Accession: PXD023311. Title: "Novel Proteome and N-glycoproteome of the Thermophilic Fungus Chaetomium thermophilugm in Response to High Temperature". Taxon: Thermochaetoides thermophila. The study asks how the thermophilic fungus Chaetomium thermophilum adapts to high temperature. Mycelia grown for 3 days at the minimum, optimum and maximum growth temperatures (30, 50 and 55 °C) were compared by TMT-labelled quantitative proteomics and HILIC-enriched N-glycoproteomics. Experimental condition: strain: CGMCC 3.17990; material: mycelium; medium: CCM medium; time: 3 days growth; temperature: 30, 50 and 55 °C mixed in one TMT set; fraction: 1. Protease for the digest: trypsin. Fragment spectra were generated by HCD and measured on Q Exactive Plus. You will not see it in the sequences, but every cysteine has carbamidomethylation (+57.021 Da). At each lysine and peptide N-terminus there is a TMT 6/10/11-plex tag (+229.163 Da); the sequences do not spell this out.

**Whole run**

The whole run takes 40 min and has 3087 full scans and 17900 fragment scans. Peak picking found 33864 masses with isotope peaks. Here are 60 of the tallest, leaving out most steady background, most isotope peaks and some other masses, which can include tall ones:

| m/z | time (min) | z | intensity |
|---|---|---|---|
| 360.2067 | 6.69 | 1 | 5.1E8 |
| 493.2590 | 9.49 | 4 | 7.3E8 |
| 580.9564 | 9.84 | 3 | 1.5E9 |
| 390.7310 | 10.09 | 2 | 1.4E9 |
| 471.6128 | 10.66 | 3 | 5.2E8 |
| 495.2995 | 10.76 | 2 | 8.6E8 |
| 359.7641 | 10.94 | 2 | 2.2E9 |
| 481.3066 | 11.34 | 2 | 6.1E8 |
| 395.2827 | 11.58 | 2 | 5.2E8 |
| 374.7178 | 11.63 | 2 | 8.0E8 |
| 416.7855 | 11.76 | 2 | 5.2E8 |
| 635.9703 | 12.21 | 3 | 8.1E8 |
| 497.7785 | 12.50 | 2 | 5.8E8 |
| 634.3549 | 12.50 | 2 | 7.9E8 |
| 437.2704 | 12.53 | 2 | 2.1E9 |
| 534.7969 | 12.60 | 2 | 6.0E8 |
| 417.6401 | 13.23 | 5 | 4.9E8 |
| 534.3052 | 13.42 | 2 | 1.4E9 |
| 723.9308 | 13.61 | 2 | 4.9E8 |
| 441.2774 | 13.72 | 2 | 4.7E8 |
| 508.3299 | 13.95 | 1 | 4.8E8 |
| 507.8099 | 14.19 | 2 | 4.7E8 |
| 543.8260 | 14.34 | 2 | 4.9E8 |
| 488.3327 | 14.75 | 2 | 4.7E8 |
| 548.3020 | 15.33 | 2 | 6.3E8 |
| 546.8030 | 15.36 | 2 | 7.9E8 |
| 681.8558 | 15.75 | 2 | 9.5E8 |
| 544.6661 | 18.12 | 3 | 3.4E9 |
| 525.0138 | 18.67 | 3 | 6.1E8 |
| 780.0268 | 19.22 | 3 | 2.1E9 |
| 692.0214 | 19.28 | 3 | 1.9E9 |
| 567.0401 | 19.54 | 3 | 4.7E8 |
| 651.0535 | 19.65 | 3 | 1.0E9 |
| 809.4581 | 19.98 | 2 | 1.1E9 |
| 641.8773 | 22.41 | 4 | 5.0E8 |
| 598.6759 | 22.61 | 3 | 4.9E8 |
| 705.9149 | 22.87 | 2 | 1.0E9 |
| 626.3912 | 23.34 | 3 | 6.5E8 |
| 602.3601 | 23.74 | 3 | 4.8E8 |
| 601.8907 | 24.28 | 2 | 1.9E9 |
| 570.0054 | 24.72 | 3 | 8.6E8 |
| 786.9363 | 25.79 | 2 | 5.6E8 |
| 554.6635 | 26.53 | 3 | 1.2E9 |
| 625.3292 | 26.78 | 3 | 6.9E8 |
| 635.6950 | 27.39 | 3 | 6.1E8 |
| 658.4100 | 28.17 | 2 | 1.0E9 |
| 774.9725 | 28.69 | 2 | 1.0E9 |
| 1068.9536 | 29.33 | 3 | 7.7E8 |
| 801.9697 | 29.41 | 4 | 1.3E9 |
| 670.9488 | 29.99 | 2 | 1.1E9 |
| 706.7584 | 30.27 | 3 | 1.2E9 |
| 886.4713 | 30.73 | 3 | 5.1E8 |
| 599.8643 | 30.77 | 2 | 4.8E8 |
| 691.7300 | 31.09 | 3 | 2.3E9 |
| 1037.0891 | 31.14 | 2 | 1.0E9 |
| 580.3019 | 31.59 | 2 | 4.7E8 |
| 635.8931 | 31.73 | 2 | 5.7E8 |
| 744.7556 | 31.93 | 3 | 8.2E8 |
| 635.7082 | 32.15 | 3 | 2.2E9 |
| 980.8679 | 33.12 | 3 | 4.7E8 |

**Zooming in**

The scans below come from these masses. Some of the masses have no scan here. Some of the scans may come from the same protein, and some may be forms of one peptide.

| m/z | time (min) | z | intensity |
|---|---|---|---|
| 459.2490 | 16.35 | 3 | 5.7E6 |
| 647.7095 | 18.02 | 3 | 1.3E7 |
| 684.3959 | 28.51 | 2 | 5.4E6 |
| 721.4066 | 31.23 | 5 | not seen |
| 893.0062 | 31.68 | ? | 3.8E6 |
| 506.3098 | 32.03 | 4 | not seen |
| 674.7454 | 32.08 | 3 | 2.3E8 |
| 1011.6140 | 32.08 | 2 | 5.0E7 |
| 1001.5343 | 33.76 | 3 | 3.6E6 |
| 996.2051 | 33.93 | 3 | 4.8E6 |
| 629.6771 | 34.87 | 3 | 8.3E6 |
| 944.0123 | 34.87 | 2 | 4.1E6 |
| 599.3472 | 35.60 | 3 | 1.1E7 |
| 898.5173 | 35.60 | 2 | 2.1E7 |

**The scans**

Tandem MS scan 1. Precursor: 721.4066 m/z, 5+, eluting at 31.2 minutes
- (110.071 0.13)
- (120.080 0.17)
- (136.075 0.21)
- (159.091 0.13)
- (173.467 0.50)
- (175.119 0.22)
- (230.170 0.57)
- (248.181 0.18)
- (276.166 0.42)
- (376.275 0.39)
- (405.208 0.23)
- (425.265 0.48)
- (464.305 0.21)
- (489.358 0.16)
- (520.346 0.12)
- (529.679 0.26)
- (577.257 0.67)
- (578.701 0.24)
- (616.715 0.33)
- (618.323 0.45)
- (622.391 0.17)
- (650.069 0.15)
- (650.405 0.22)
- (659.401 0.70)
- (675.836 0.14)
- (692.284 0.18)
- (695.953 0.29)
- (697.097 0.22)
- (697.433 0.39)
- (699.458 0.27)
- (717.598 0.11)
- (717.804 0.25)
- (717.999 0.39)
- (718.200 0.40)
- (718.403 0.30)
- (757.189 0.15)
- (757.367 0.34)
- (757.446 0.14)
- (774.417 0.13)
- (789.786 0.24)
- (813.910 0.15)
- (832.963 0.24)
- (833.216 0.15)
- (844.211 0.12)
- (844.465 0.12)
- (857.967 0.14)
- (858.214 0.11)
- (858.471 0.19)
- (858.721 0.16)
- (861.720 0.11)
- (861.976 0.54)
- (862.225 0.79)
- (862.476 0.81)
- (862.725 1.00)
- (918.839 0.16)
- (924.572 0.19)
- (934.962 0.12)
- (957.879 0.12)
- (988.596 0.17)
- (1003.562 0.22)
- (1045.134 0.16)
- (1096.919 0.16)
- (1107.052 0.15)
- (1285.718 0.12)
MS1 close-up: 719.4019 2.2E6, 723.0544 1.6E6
Best hit: FKDALKPVFNQLYDSVKN[Deamidated]GDETR with an M+1 precursor
Confidence: strong
Also possible: none
Protein: Ketol-acid reductoisomerase, mitochondrial (CTHT_0051680, G0SDG3, Chaetomium thermophilum)
Fragment ions:
| m/z | ion |
|---|---|
| 175.119 | y1+ +R |
| 276.166 | y2+ +T |
| 405.208 | y3+ +E |
| 577.257 | y5+ +GD |
| 692.284 | y6+ +N[Deamidated] |
| 618.323 | y9++ +SVK |
| 675.836 | y10++ +D |
| 757.367 | y11++ +Y |
| 813.910 | y12++ +L |
| 934.962 | y14++ +NQ |
| 425.265 | b3++ +FKD |
| 695.953 | b6++ +ALK |
| 464.305 | b6+++ |
| 529.679 | b8+++ +PV |
| 578.701 | b9+++ +F |
| 924.572 | b10++ +N |
| 616.715 | b10+++ |
| 988.596 | b11++ +Q |
| 659.401 | b11+++ |
| 1045.134 | b12++ +L |
| 697.097 | b12+++ |
| 789.786 | b14+++ +YD |
| 717.598 | prec-H2O^5 |
| 717.804 | prec-NH3^5 |
| 120.080 | imm. F |
| 136.075 | imm. Y |
| 230.170 | tag ion |
| 697.433 | b12+++ 13C |
| 717.999 | prec-NH3^5 13C |
| 718.200 | prec-NH3^5 13C2 |
| 718.403 | prec-NH3^5 13C3 |

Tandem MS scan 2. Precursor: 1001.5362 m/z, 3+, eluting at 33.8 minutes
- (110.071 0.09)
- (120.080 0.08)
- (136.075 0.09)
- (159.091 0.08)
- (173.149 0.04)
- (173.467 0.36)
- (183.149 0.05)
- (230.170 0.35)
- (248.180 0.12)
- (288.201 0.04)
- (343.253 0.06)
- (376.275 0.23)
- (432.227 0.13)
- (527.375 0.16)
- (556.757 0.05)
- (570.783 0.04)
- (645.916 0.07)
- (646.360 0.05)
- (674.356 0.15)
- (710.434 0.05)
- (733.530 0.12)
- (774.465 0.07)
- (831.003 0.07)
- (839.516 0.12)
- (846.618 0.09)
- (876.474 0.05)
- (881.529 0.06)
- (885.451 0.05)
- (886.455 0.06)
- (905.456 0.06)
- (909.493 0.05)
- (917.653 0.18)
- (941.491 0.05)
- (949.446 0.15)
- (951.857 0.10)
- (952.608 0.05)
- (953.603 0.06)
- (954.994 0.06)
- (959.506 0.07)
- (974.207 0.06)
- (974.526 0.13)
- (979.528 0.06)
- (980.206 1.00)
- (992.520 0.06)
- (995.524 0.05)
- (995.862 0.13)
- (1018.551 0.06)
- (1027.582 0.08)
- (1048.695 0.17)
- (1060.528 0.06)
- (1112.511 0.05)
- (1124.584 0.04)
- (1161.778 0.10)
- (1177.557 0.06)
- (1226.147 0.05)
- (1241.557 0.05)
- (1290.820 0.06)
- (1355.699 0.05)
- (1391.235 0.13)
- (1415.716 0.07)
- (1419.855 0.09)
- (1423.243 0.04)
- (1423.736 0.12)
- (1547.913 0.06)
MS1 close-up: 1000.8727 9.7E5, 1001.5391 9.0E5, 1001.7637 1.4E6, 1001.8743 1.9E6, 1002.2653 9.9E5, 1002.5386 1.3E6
Best hit: SDLEM[Oxidation]QYETLQEELMALKK
Confidence: very strong
Also possible: none
Protein: Keratin, type I cytoskeletal 9 (KRT9, P35527, Homo sapiens) (or a close relative), a common contaminant
Fragment ions:
| m/z | ion |
|---|---|
| 376.275 | y1+ +K |
| 733.530 | y2+ +K |
| 846.618 | y3+ +L |
| 917.653 | y4+ +A |
| 1048.695 | y5+ +M |
| 1161.778 | y6+ +L |
| 1290.820 | y7+ +E |
| 645.916 | y7++ |
| 1419.855 | y8+ +E |
| 710.434 | y8++ |
| 1547.913 | y9+ +Q |
| 774.465 | y9++ |
| 831.003 | y10++ +L |
| 881.529 | y11++ +T |
| 1027.582 | y13++ +YE |
| 432.227 | b2+ +SD |
| 674.356 | b4+ +LE |
| 949.446 | b6+ +M[Oxidation]Q |
| 1112.511 | b7+ +Y |
| 1241.557 | b8+ +E |
| 885.451 | b6-CH4SO+ |
| 1177.557 | b8-CH4SO+ |
| 646.360 | a4+ |
| 980.206 | prec-CH4SO+++ |
| 995.524 | prec-H2O+++ |
| 995.862 | prec-NH3+++ |
| 136.075 | imm. Y |
| 230.170 | tag ion |
| 886.455 | b6-CH4SO+ 13C |

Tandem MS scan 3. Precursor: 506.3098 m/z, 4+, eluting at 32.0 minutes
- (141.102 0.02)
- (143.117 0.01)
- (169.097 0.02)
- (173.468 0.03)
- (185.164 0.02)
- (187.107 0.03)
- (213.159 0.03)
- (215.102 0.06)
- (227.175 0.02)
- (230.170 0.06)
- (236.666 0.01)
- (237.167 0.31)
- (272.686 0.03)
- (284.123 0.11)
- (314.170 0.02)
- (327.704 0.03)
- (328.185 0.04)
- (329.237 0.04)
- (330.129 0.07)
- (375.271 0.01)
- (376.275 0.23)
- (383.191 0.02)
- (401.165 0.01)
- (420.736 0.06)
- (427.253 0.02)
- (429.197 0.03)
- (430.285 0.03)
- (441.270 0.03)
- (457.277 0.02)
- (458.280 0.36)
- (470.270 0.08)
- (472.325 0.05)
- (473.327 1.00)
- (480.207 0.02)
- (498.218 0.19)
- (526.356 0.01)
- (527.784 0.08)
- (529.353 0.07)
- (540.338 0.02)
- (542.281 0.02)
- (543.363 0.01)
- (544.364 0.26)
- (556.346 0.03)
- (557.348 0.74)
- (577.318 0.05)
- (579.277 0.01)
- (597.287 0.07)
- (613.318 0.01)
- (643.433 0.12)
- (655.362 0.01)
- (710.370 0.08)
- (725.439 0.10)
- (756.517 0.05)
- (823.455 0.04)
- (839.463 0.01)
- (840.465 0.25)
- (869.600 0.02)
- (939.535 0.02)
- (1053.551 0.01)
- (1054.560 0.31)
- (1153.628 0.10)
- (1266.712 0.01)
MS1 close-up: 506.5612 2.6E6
Best hit: VEVPADVDVILVAPK
Confidence: very strong
Also possible: none
Protein: Ketol-acid reductoisomerase, mitochondrial (CTHT_0051680, G0SDG3, Chaetomium thermophilum)
Fragment ions:
| m/z | ion |
|---|---|
| 376.275 | y1+ +K |
| 473.327 | y2+ +P |
| 237.167 | y2++ |
| 544.364 | y3+ +A |
| 272.686 | y3++ |
| 643.433 | y4+ +V |
| 756.517 | y5+ +L |
| 869.600 | y6+ +I |
| 329.237 | b1+ +V |
| 458.280 | b2+ +E |
| 557.348 | b3+ +V |
| 725.439 | b5+ +PA |
| 840.465 | b6+ +D |
| 939.535 | b7+ +V |
| 1054.560 | b8+ +D |
| 1153.628 | b9+ +V |
| 1266.712 | b10+ +I |
| 526.356 | y3-H2O+ |
| 430.285 | a2+ |
| 529.353 | a3+ |
| 141.102 | PA-CO internal |
| 169.097 | PA internal |
| 185.164 | VI-CO internal |
| 187.107 | DV-CO internal |
| 213.159 | VI internal |
| 215.102 | DV internal |
| 227.175 | IL internal |
| 284.123 | PAD internal |
| 314.170 | VDV internal |
| 328.185 | DVI internal |
| 330.129 | DVD internal |
| 383.191 | VPAD internal |
| 401.165 | ADVD internal |
| 427.253 | VDVI internal |
| 429.197 | DVDV internal |
| 441.270 | DVIL internal |
| 498.218 | PADVD internal |
| 597.287 | PADVDV internal |
| 230.170 | tag ion |

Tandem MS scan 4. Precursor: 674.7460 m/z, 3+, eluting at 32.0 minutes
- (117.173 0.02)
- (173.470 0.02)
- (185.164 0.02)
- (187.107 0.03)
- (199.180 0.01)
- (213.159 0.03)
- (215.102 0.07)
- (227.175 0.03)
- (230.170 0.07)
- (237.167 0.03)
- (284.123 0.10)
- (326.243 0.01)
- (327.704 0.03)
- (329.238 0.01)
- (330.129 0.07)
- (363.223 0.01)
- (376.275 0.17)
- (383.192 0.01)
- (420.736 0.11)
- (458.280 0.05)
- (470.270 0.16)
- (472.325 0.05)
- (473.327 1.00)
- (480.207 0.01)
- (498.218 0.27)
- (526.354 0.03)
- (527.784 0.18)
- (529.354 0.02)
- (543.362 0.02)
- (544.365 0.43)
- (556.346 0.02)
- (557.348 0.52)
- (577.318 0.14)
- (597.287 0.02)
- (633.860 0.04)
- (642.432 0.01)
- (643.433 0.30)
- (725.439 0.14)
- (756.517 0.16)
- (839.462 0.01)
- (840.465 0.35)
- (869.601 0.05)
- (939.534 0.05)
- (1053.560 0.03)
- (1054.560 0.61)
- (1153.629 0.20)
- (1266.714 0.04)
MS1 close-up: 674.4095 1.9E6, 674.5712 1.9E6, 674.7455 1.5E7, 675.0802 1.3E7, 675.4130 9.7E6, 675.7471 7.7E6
The same neutral mass as scan 3, in a different charge state and at about the same time. Recurring here: that scan's b10+, y1+, y2+, y2++, y3+, y4+, y5+ and y6+.
Best hit: VEVPADVDVILVAPK
Confidence: very strong
Also possible: none
Protein: Ketol-acid reductoisomerase, mitochondrial (CTHT_0051680, G0SDG3, Chaetomium thermophilum)
Fragment ions:
| m/z | ion |
|---|---|
| 376.275 | y1+ +K |
| 473.327 | y2+ +P |
| 237.167 | y2++ |
| 544.365 | y3+ +A |
| 643.433 | y4+ +V |
| 756.517 | y5+ +L |
| 869.601 | y6+ +I |
| 329.238 | b1+ +V |
| 458.280 | b2+ +E |
| 557.348 | b3+ +V |
| 725.439 | b5+ +PA |
| 840.465 | b6+ +D |
| 939.534 | b7+ +V |
| 1054.560 | b8+ +D |
| 1153.629 | b9+ +V |
| 1266.714 | b10+ +I |
| 526.354 | y3-H2O+ |
| 529.354 | a3+ |
| 185.164 | VI-CO internal |
| 187.107 | DV-CO internal |
| 199.180 | IL-CO internal |
| 213.159 | VI internal |
| 215.102 | DV internal |
| 227.175 | IL internal |
| 284.123 | PAD internal |
| 326.243 | VIL internal |
| 330.129 | DVD internal |
| 383.192 | VPAD internal |
| 498.218 | PADVD internal |
| 597.287 | PADVDV internal |
| 230.170 | tag ion |

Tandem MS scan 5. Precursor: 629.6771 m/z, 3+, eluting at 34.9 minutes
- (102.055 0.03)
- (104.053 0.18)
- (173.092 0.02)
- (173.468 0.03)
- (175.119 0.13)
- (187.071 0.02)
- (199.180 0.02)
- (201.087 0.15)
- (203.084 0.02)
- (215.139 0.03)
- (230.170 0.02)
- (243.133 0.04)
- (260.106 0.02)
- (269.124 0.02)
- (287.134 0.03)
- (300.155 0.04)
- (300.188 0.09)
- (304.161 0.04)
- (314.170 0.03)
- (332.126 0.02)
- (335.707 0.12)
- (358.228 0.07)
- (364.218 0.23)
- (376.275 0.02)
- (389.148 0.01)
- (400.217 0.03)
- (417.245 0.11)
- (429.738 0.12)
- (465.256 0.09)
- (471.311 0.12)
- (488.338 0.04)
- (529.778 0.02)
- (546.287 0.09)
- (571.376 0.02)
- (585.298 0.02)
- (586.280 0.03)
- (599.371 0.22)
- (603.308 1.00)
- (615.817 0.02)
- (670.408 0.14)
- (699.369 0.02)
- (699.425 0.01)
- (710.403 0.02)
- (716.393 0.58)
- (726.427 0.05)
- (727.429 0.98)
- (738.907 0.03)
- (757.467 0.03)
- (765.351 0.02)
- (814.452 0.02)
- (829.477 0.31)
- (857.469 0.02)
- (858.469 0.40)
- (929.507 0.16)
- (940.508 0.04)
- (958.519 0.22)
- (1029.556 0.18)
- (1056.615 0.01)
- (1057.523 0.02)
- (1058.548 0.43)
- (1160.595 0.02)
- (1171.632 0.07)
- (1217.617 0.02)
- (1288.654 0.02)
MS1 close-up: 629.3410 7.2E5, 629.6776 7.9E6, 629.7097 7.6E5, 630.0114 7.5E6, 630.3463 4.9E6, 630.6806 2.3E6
Best hit: QLQAGMAELLGELER
Confidence: very strong
Also possible: none
Protein: Uncharacterized protein (CTHT_0063150, G0SEB4, Chaetomium thermophilum)
Fragment ions:
| m/z | ion |
|---|---|
| 175.119 | y1+ +R |
| 304.161 | y2+ +E |
| 417.245 | y3+ +L |
| 546.287 | y4+ +E |
| 603.308 | y5+ +G |
| 716.393 | y6+ +L |
| 829.477 | y7+ +L |
| 958.519 | y8+ +E |
| 1029.556 | y9+ +A |
| 1160.595 | y10+ +M |
| 1217.617 | y11+ +G |
| 1288.654 | y12+ +A |
| 358.228 | b1+ +Q |
| 471.311 | b2+ +L |
| 599.371 | b3+ +Q |
| 670.408 | b4+ +A |
| 727.429 | b5+ +G |
| 858.469 | b6+ +M |
| 929.507 | b7+ +A |
| 1058.548 | b8+ +E |
| 1171.632 | b9+ +L |
| 287.134 | y2-NH3+ |
| 400.217 | y3-NH3+ |
| 585.298 | y5-H2O+ |
| 586.280 | y5-NH3+ |
| 699.369 | y6-NH3+ |
| 940.508 | y8-H2O+ |
| 710.403 | b5-NH3+ |
| 571.376 | a3+ |
| 173.092 | AE-CO internal |
| 187.071 | GE internal |
| 201.087 | AE internal |
| 203.084 | MA internal |
| 215.139 | EL-CO internal |
| 243.133 | EL internal |
| 260.106 | AGM internal |
| 300.155 | LGE internal |
| 314.170 | AEL internal |
| 332.126 | MAE internal |
| 389.148 | GMAE internal |
| 102.055 | imm. E |
| 104.053 | imm. M |
| 230.170 | tag ion |

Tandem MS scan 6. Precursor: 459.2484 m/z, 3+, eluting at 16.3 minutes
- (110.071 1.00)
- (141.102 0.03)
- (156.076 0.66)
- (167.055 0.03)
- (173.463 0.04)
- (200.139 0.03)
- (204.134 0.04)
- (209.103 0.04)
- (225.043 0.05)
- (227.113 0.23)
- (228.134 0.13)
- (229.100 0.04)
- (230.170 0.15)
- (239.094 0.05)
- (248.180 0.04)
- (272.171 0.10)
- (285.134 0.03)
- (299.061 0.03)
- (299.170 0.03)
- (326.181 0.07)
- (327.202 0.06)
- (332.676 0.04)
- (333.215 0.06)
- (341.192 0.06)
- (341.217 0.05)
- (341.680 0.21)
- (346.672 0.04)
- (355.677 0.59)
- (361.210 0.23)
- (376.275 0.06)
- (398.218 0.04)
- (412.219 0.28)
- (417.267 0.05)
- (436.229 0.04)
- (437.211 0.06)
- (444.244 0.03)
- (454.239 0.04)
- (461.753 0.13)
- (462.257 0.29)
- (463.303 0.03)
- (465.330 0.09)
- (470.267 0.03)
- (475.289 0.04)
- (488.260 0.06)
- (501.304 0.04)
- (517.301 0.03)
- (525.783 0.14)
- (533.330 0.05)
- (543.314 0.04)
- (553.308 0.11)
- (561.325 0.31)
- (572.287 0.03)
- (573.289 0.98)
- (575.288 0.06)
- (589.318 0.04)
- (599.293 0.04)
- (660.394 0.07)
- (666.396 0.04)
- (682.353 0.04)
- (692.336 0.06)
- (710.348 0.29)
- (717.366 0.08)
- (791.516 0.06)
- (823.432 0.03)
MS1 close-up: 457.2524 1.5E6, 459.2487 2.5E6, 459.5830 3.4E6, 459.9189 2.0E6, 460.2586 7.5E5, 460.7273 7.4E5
Best hit: MPDHLVQVAH
Confidence: very strong
Also possible: none
Protein: Uncharacterized protein (CTHT_0024800, G0S5M5, Chaetomium thermophilum)
Fragment ions:
| m/z | ion |
|---|---|
| 156.076 | y1+ +H |
| 227.113 | y2+ +A |
| 326.181 | y3+ +V |
| 454.239 | y4+ +Q |
| 553.308 | y5+ +V |
| 666.396 | y6+ +L |
| 361.210 | b1+ +M |
| 573.289 | b3+ +PD |
| 710.348 | b4+ +H |
| 355.677 | b4++ |
| 823.432 | b5+ +L |
| 412.219 | b5++ |
| 461.753 | b6++ +V |
| 525.783 | b7++ +Q |
| 209.103 | y2-H2O+ |
| 436.229 | y4-H2O+ |
| 437.211 | y4-NH3+ |
| 692.336 | b4-H2O+ |
| 346.672 | b4-H2O++ |
| 333.215 | a1+ |
| 682.353 | a4+ |
| 200.139 | VQ-CO internal |
| 228.134 | VQ internal |
| 299.170 | QVA internal |
| 327.202 | VQV internal |
| 341.217 | LVQ internal |
| 110.071 | imm. H |
| 230.170 | tag ion |

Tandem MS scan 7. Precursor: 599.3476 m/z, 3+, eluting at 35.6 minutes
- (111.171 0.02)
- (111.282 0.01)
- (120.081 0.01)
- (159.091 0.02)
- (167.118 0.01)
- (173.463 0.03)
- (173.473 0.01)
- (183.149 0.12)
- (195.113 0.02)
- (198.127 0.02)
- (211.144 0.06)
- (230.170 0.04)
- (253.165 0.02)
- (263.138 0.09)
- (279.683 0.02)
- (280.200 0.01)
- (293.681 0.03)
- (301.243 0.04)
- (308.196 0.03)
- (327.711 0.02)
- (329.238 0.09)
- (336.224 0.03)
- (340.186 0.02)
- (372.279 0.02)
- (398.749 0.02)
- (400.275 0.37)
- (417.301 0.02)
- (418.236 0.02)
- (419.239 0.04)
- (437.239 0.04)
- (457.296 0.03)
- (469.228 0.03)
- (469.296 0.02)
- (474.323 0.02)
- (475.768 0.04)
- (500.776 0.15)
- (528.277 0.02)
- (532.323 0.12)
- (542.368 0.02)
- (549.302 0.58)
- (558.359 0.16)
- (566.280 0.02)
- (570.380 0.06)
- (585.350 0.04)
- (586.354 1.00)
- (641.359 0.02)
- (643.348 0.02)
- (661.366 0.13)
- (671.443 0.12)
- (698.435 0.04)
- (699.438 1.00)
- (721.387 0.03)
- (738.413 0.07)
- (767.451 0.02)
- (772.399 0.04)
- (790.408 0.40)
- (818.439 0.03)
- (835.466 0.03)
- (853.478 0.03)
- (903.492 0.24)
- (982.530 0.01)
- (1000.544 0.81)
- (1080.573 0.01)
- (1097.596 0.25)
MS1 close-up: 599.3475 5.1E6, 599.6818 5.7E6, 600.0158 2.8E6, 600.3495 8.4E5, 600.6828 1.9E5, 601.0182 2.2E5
Best hit: VAWLPPIEELRPF
Confidence: very strong
Also possible: none
Protein: Putative VAMP-associated protein (CTHT_0063680, G0SEG6, Chaetomium thermophilum)
Fragment ions:
| m/z | ion |
|---|---|
| 263.138 | y2+ +PF |
| 419.239 | y3+ +R |
| 532.323 | y4+ +L |
| 661.366 | y5+ +E |
| 790.408 | y6+ +E |
| 903.492 | y7+ +I |
| 1000.544 | y8+ +P |
| 500.776 | y8++ |
| 1097.596 | y9+ +P |
| 549.302 | y9++ |
| 329.238 | b1+ +V |
| 400.275 | b2+ +A |
| 586.354 | b3+ +W |
| 699.438 | b4+ +L |
| 767.451 | b11++ |
| 772.399 | y6-H2O+ |
| 982.530 | y8-H2O+ |
| 1080.573 | y9-NH3+ |
| 301.243 | a1+ |
| 372.279 | a2+ |
| 558.359 | a3+ |
| 671.443 | a4+ |
| 167.118 | PP-CO internal |
| 183.149 | LP-CO internal |
| 195.113 | PP internal |
| 211.144 | LP internal |
| 308.196 | LPP internal |
| 340.186 | PIE internal |
| 437.239 | PPIE internal |
| 469.228 | PIEE internal |
| 528.277 | EELR internal |
| 566.280 | PPIEE internal |
| 738.413 | PIEELR internal |
| 120.081 | imm. F |
| 159.091 | imm. W |
| 230.170 | tag ion |

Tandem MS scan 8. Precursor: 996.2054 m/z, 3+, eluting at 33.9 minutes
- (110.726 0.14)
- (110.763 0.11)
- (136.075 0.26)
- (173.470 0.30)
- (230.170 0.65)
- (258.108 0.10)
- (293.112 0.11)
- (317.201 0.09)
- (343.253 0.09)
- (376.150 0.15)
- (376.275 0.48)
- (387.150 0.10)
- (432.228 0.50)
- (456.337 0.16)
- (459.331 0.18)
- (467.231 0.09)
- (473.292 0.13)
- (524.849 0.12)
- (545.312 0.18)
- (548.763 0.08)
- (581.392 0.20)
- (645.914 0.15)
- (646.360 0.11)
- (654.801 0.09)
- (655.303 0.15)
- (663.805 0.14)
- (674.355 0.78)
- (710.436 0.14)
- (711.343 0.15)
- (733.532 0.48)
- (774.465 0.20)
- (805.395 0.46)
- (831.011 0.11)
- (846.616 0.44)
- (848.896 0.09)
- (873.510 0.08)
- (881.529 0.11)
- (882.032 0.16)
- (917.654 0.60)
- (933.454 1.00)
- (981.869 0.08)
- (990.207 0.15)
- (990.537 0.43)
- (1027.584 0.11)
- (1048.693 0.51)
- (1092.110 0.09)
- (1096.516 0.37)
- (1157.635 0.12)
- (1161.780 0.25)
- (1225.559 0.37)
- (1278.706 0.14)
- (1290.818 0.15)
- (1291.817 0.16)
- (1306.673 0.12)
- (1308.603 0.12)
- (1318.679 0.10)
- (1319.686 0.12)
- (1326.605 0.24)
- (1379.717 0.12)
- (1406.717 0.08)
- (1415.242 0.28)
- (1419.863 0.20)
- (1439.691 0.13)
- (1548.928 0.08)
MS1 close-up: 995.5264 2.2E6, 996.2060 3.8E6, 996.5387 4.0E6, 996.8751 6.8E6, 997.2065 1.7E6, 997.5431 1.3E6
Relative to scan 2, this peptide measures about 15.99 Da lighter. Recurring here: scan 2's y7+, y7++, y8+, y8++, y9++, y10++, y11++ and y13++. Shifted by that mass: scan 2's b6+ to 933.454, b7+ to 1096.516, b8+ to 1225.559.
Best hit: SDLEMQYETLQEELMALKK
Confidence: very strong
Also possible: none
Protein: Keratin, type I cytoskeletal 9 (KRT9, P35527, Homo sapiens) (or a close relative), a common contaminant
Fragment ions:
| m/z | ion |
|---|---|
| 376.275 | y1+ +K |
| 733.532 | y2+ +K |
| 846.616 | y3+ +L |
| 917.654 | y4+ +A |
| 459.331 | y4++ |
| 1048.693 | y5+ +M |
| 524.849 | y5++ |
| 1161.780 | y6+ +L |
| 581.392 | y6++ |
| 1290.818 | y7+ +E |
| 645.914 | y7++ |
| 1419.863 | y8+ +E |
| 710.436 | y8++ |
| 774.465 | y9++ +Q |
| 831.011 | y10++ +L |
| 881.529 | y11++ +T |
| 1027.584 | y13++ +YE |
| 317.201 | b1+ +S |
| 432.228 | b2+ +D |
| 545.312 | b3+ +L |
| 674.355 | b4+ +E |
| 805.395 | b5+ +M |
| 933.454 | b6+ +Q |
| 1096.516 | b7+ +Y |
| 1225.559 | b8+ +E |
| 1326.605 | b9+ +T |
| 1439.691 | b10+ +L |
| 1308.603 | b9-H2O+ |
| 646.360 | a4+ |
| 990.207 | prec-H2O+++ |
| 990.537 | prec-NH3+++ |
| 258.108 | QE internal |
| 293.112 | YE internal |
| 387.150 | QEE internal |
| 136.075 | imm. Y |
| 230.170 | tag ion |
| 882.032 | y11++ 13C |
| 1291.817 | y7+ 13C |

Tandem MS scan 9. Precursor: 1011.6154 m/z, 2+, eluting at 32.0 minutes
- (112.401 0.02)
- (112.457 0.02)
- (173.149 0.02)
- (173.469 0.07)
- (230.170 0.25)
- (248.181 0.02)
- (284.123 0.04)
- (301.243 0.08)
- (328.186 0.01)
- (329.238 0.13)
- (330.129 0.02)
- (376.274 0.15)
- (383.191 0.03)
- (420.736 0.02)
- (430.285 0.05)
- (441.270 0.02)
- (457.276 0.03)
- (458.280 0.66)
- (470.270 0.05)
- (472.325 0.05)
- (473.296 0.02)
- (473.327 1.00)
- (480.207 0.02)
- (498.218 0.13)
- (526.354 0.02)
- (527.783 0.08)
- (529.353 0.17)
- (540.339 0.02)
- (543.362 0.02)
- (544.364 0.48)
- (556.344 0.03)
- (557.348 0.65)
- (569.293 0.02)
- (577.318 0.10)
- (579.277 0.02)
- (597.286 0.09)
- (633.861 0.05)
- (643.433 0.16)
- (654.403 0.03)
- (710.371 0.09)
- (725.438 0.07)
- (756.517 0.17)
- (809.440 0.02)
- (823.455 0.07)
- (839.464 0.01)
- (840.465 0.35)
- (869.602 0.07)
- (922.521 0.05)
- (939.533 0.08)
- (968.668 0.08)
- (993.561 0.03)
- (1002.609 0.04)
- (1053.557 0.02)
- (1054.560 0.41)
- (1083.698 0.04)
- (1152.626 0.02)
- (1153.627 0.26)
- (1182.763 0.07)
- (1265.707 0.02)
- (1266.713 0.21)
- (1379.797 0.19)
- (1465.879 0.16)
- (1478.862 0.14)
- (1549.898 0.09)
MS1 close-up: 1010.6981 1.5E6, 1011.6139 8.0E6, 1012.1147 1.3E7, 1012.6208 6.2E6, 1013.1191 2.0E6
The same neutral mass as scan 4, at another charge and at about the same time. The peaks in common include scan 4's b9+, b10+, y1+, y2+, y3+, y4+, y5+ and y6+.
Best hit: VEVPADVDVILVAPK
Confidence: very strong
Also possible: none
Protein: Ketol-acid reductoisomerase, mitochondrial (CTHT_0051680, G0SDG3, Chaetomium thermophilum)
Fragment ions:
| m/z | ion |
|---|---|
| 376.274 | y1+ +K |
| 473.327 | y2+ +P |
| 544.364 | y3+ +A |
| 643.433 | y4+ +V |
| 756.517 | y5+ +L |
| 869.602 | y6+ +I |
| 968.668 | y7+ +V |
| 1083.698 | y8+ +D |
| 1182.763 | y9+ +V |
| 1465.879 | y12+ +PAD |
| 329.238 | b1+ +V |
| 458.280 | b2+ +E |
| 557.348 | b3+ +V |
| 654.403 | b4+ +P |
| 725.438 | b5+ +A |
| 840.465 | b6+ +D |
| 939.533 | b7+ +V |
| 1054.560 | b8+ +D |
| 1153.627 | b9+ +V |
| 1266.713 | b10+ +I |
| 1379.797 | b11+ +L |
| 1478.862 | b12+ +V |
| 1549.898 | b13+ +A |
| 526.354 | y3-H2O+ |
| 301.243 | a1+ |
| 430.285 | a2+ |
| 529.353 | a3+ |
| 1002.609 | prec-H2O++ |
| 284.123 | PAD internal |
| 328.186 | DVI internal |
| 330.129 | DVD internal |
| 383.191 | VPAD internal |
| 441.270 | DVIL internal |
| 498.218 | PADVD internal |
| 597.286 | PADVDV internal |
| 230.170 | tag ion |

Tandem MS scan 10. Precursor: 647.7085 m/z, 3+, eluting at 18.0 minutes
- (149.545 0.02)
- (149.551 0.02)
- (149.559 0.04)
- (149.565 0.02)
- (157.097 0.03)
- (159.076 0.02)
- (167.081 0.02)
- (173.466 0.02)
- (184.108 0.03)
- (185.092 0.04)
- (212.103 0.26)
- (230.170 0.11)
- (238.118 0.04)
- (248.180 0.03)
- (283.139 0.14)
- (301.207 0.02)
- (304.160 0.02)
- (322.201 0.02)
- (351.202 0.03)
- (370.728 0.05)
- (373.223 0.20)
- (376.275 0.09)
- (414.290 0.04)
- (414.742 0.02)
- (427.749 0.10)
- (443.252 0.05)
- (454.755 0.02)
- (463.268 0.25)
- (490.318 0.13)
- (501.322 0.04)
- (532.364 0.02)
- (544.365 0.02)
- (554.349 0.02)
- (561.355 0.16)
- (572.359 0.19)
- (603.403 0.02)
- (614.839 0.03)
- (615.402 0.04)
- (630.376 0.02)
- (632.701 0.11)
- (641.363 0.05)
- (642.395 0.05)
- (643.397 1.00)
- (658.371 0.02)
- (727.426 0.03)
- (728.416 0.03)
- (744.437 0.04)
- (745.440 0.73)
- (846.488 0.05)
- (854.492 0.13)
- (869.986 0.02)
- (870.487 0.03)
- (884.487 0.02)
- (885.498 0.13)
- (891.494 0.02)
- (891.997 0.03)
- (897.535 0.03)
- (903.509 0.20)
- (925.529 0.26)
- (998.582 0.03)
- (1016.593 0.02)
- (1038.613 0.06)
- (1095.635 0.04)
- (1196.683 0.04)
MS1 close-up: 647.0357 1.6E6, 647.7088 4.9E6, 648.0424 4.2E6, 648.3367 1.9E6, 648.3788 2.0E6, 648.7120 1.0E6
Best hit: AISAAPNALGTPSANK
Confidence: very strong
Also possible: none
Protein: Uncharacterized protein (CTHT_0068610, G0SH41, Chaetomium thermophilum)
Fragment ions:
| m/z | ion |
|---|---|
| 376.275 | y1+ +K |
| 490.318 | y2+ +N |
| 561.355 | y3+ +A |
| 745.440 | y5+ +PS |
| 373.223 | y5++ |
| 846.488 | y6+ +T |
| 903.509 | y7+ +G |
| 1016.593 | y8+ +L |
| 301.207 | b1+ +A |
| 414.290 | b2+ +I |
| 501.322 | b3+ +S |
| 572.359 | b4+ +A |
| 643.397 | b5+ +A |
| 854.492 | b7+ +PN |
| 925.529 | b8+ +A |
| 1038.613 | b9+ +L |
| 1095.635 | b10+ +G |
| 1196.683 | b11+ +T |
| 630.376 | y4-H2O+ |
| 727.426 | y5-H2O+ |
| 728.416 | y5-NH3+ |
| 414.742 | y6-H2O++ |
| 885.498 | y7-H2O+ |
| 443.252 | y7-H2O++ |
| 998.582 | y8-H2O+ |
| 554.349 | b4-H2O+ |
| 544.365 | a4+ |
| 615.402 | a5+ |
| 897.535 | a8+ |
| 157.097 | PS-CO internal |
| 159.076 | SA internal |
| 167.081 | PS-H2O internal |
| 184.108 | PN-CO internal |
| 185.092 | PS internal |
| 212.103 | PN internal |
| 283.139 | APN internal |
| 230.170 | tag ion |

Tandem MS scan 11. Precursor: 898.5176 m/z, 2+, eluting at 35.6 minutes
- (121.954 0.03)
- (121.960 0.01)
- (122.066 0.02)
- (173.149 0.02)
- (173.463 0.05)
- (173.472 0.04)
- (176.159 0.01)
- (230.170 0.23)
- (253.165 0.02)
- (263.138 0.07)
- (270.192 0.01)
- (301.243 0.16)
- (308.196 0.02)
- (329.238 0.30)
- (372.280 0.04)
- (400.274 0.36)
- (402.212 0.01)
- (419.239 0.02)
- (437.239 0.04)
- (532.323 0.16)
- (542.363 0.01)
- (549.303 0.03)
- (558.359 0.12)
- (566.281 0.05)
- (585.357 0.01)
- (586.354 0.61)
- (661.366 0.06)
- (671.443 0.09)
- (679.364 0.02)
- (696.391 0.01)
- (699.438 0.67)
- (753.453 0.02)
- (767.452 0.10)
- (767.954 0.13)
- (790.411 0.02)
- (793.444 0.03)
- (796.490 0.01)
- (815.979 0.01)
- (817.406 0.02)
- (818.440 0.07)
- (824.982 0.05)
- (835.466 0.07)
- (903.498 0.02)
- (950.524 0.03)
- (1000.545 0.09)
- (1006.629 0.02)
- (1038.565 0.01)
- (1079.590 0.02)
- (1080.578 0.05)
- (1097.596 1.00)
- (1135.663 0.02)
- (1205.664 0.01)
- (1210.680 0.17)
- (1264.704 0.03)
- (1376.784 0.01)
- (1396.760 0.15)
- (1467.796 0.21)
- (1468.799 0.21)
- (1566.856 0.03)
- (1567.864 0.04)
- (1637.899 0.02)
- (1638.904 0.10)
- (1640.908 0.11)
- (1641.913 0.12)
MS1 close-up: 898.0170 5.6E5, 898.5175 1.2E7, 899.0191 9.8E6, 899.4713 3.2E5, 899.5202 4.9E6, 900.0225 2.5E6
Same neutral mass as scan 7, in a different charge state and at about the same time. Recurring here: scan 7's y3+, y4+, y5+, y6+, y7+, y8+, y9+ and y9++.
Best hit: VAWLPPIEELRPF
Confidence: very strong
Also possible: none
Protein: Putative VAMP-associated protein (CTHT_0063680, G0SEG6, Chaetomium thermophilum)
Fragment ions:
| m/z | ion |
|---|---|
| 263.138 | y2+ +PF |
| 419.239 | y3+ +R |
| 532.323 | y4+ +L |
| 661.366 | y5+ +E |
| 790.411 | y6+ +E |
| 903.498 | y7+ +I |
| 1000.545 | y8+ +P |
| 1097.596 | y9+ +P |
| 549.303 | y9++ |
| 1210.680 | y10+ +L |
| 1396.760 | y11+ +W |
| 1467.796 | y12+ +A |
| 329.238 | b1+ +V |
| 400.274 | b2+ +A |
| 586.354 | b3+ +W |
| 699.438 | b4+ +L |
| 796.490 | b5+ +P |
| 1006.629 | b7+ +PI |
| 1135.663 | b8+ +E |
| 1264.704 | b9+ +E |
| 767.452 | b11++ +LR |
| 815.979 | b12++ +P |
| 402.212 | y3-NH3+ |
| 1079.590 | y9-H2O+ |
| 1080.578 | y9-NH3+ |
| 301.243 | a1+ |
| 372.280 | a2+ |
| 558.359 | a3+ |
| 671.443 | a4+ |
| 270.192 | LR internal |
| 308.196 | LPP internal |
| 437.239 | PPIE internal |
| 566.281 | PPIEE internal |
| 679.364 | PPIEEL internal |
| 230.170 | tag ion |
| 767.954 | b11++ 13C |
| 1468.799 | y12+ 13C |

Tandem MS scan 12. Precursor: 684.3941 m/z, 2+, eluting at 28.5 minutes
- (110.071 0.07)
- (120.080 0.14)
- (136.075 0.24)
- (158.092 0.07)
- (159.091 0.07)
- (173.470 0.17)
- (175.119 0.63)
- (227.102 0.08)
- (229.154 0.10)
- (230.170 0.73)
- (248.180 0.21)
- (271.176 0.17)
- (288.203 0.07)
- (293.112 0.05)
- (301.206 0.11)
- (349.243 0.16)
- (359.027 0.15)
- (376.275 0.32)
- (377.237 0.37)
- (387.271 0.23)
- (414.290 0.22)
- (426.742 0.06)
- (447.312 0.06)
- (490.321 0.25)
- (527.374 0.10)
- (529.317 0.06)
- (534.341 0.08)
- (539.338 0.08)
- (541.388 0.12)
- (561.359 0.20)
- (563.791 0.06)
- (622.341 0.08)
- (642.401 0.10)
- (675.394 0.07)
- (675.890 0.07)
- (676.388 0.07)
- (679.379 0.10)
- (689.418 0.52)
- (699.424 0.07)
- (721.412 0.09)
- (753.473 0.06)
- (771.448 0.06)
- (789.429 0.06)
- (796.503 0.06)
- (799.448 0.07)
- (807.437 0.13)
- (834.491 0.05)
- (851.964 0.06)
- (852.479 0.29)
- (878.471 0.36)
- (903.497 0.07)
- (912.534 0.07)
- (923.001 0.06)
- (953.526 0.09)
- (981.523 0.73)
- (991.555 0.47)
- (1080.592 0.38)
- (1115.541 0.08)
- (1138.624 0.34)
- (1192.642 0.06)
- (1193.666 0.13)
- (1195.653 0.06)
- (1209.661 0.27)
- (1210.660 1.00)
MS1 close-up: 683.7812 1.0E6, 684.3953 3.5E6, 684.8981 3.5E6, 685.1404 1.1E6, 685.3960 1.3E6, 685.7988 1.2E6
Best hit: FLAQYEVLR
Confidence: very strong
Also possible: none
Protein: Ketol-acid reductoisomerase, mitochondrial (CTHT_0051680, G0SDG3, Chaetomium thermophilum)
Fragment ions:
| m/z | ion |
|---|---|
| 175.119 | y1+ +R |
| 288.203 | y2+ +L |
| 387.271 | y3+ +V |
| 679.379 | y5+ +YE |
| 807.437 | y6+ +Q |
| 878.471 | y7+ +A |
| 991.555 | y8+ +L |
| 377.237 | b1+ +F |
| 490.321 | b2+ +L |
| 561.359 | b3+ +A |
| 689.418 | b4+ +Q |
| 852.479 | b5+ +Y |
| 981.523 | b6+ +E |
| 1080.592 | b7+ +V |
| 1193.666 | b8+ +L |
| 158.092 | y1-NH3+ |
| 271.176 | y2-NH3+ |
| 789.429 | y6-H2O+ |
| 349.243 | a1+ |
| 953.526 | a6+ |
| 675.394 | prec-H2O++ |
| 675.890 | prec-NH3++ |
| 293.112 | YE internal |
| 120.080 | imm. F |
| 136.075 | imm. Y |
| 230.170 | tag ion |
| 676.388 | prec-NH3++ 13C |

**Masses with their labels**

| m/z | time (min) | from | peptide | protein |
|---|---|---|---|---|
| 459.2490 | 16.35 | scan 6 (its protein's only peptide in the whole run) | MPDHLVQVAH | Uncharacterized protein (G0S5M5) (rests on one peptide) |
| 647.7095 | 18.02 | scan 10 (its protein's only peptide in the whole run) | AISAAPNALGTPSANK | Uncharacterized protein (G0SH41) (rests on one peptide) |
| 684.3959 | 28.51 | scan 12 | FLAQYEVLR | Ketol-acid reductoisomerase, mitochondrial (G0SDG3) |
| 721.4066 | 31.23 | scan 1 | FKDALKPVFNQLYDSVKN[Deamidated]GDETR with an M+1 precursor | Ketol-acid reductoisomerase, mitochondrial (G0SDG3) |
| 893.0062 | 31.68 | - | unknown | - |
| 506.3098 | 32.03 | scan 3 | VEVPADVDVILVAPK | Ketol-acid reductoisomerase, mitochondrial (G0SDG3) |
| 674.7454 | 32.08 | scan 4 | VEVPADVDVILVAPK | Ketol-acid reductoisomerase, mitochondrial (G0SDG3) |
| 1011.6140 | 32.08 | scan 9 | VEVPADVDVILVAPK | Ketol-acid reductoisomerase, mitochondrial (G0SDG3) |
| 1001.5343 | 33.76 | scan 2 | SDLEM[Oxidation]QYETLQEELMALKK | KRT9 of Homo sapiens (or a close relative), a contaminant |
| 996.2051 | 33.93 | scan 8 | SDLEMQYETLQEELMALKK | KRT9 of Homo sapiens (or a close relative), a contaminant |
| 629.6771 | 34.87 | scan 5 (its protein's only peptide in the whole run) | QLQAGMAELLGELER | Uncharacterized protein (G0SEB4) (rests on one peptide) |
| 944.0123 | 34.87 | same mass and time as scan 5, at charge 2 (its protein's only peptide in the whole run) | QLQAGMAELLGELER | Uncharacterized protein (G0SEB4) (rests on one peptide) |
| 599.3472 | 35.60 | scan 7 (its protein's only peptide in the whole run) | VAWLPPIEELRPF | Putative VAMP-associated protein (G0SEG6) (rests on one peptide) |
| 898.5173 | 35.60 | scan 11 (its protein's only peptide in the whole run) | VAWLPPIEELRPF | Putative VAMP-associated protein (G0SEG6) (rests on one peptide) |

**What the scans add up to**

- Scans 1, 3, 4, 9 and 12: 3 peptides of Ketol-acid reductoisomerase, mitochondrial (CTHT_0051680, G0SDG3, Chaetomium thermophilum). These scans cover residues 192-206, 280-288 and 340-362 of its 405 residues.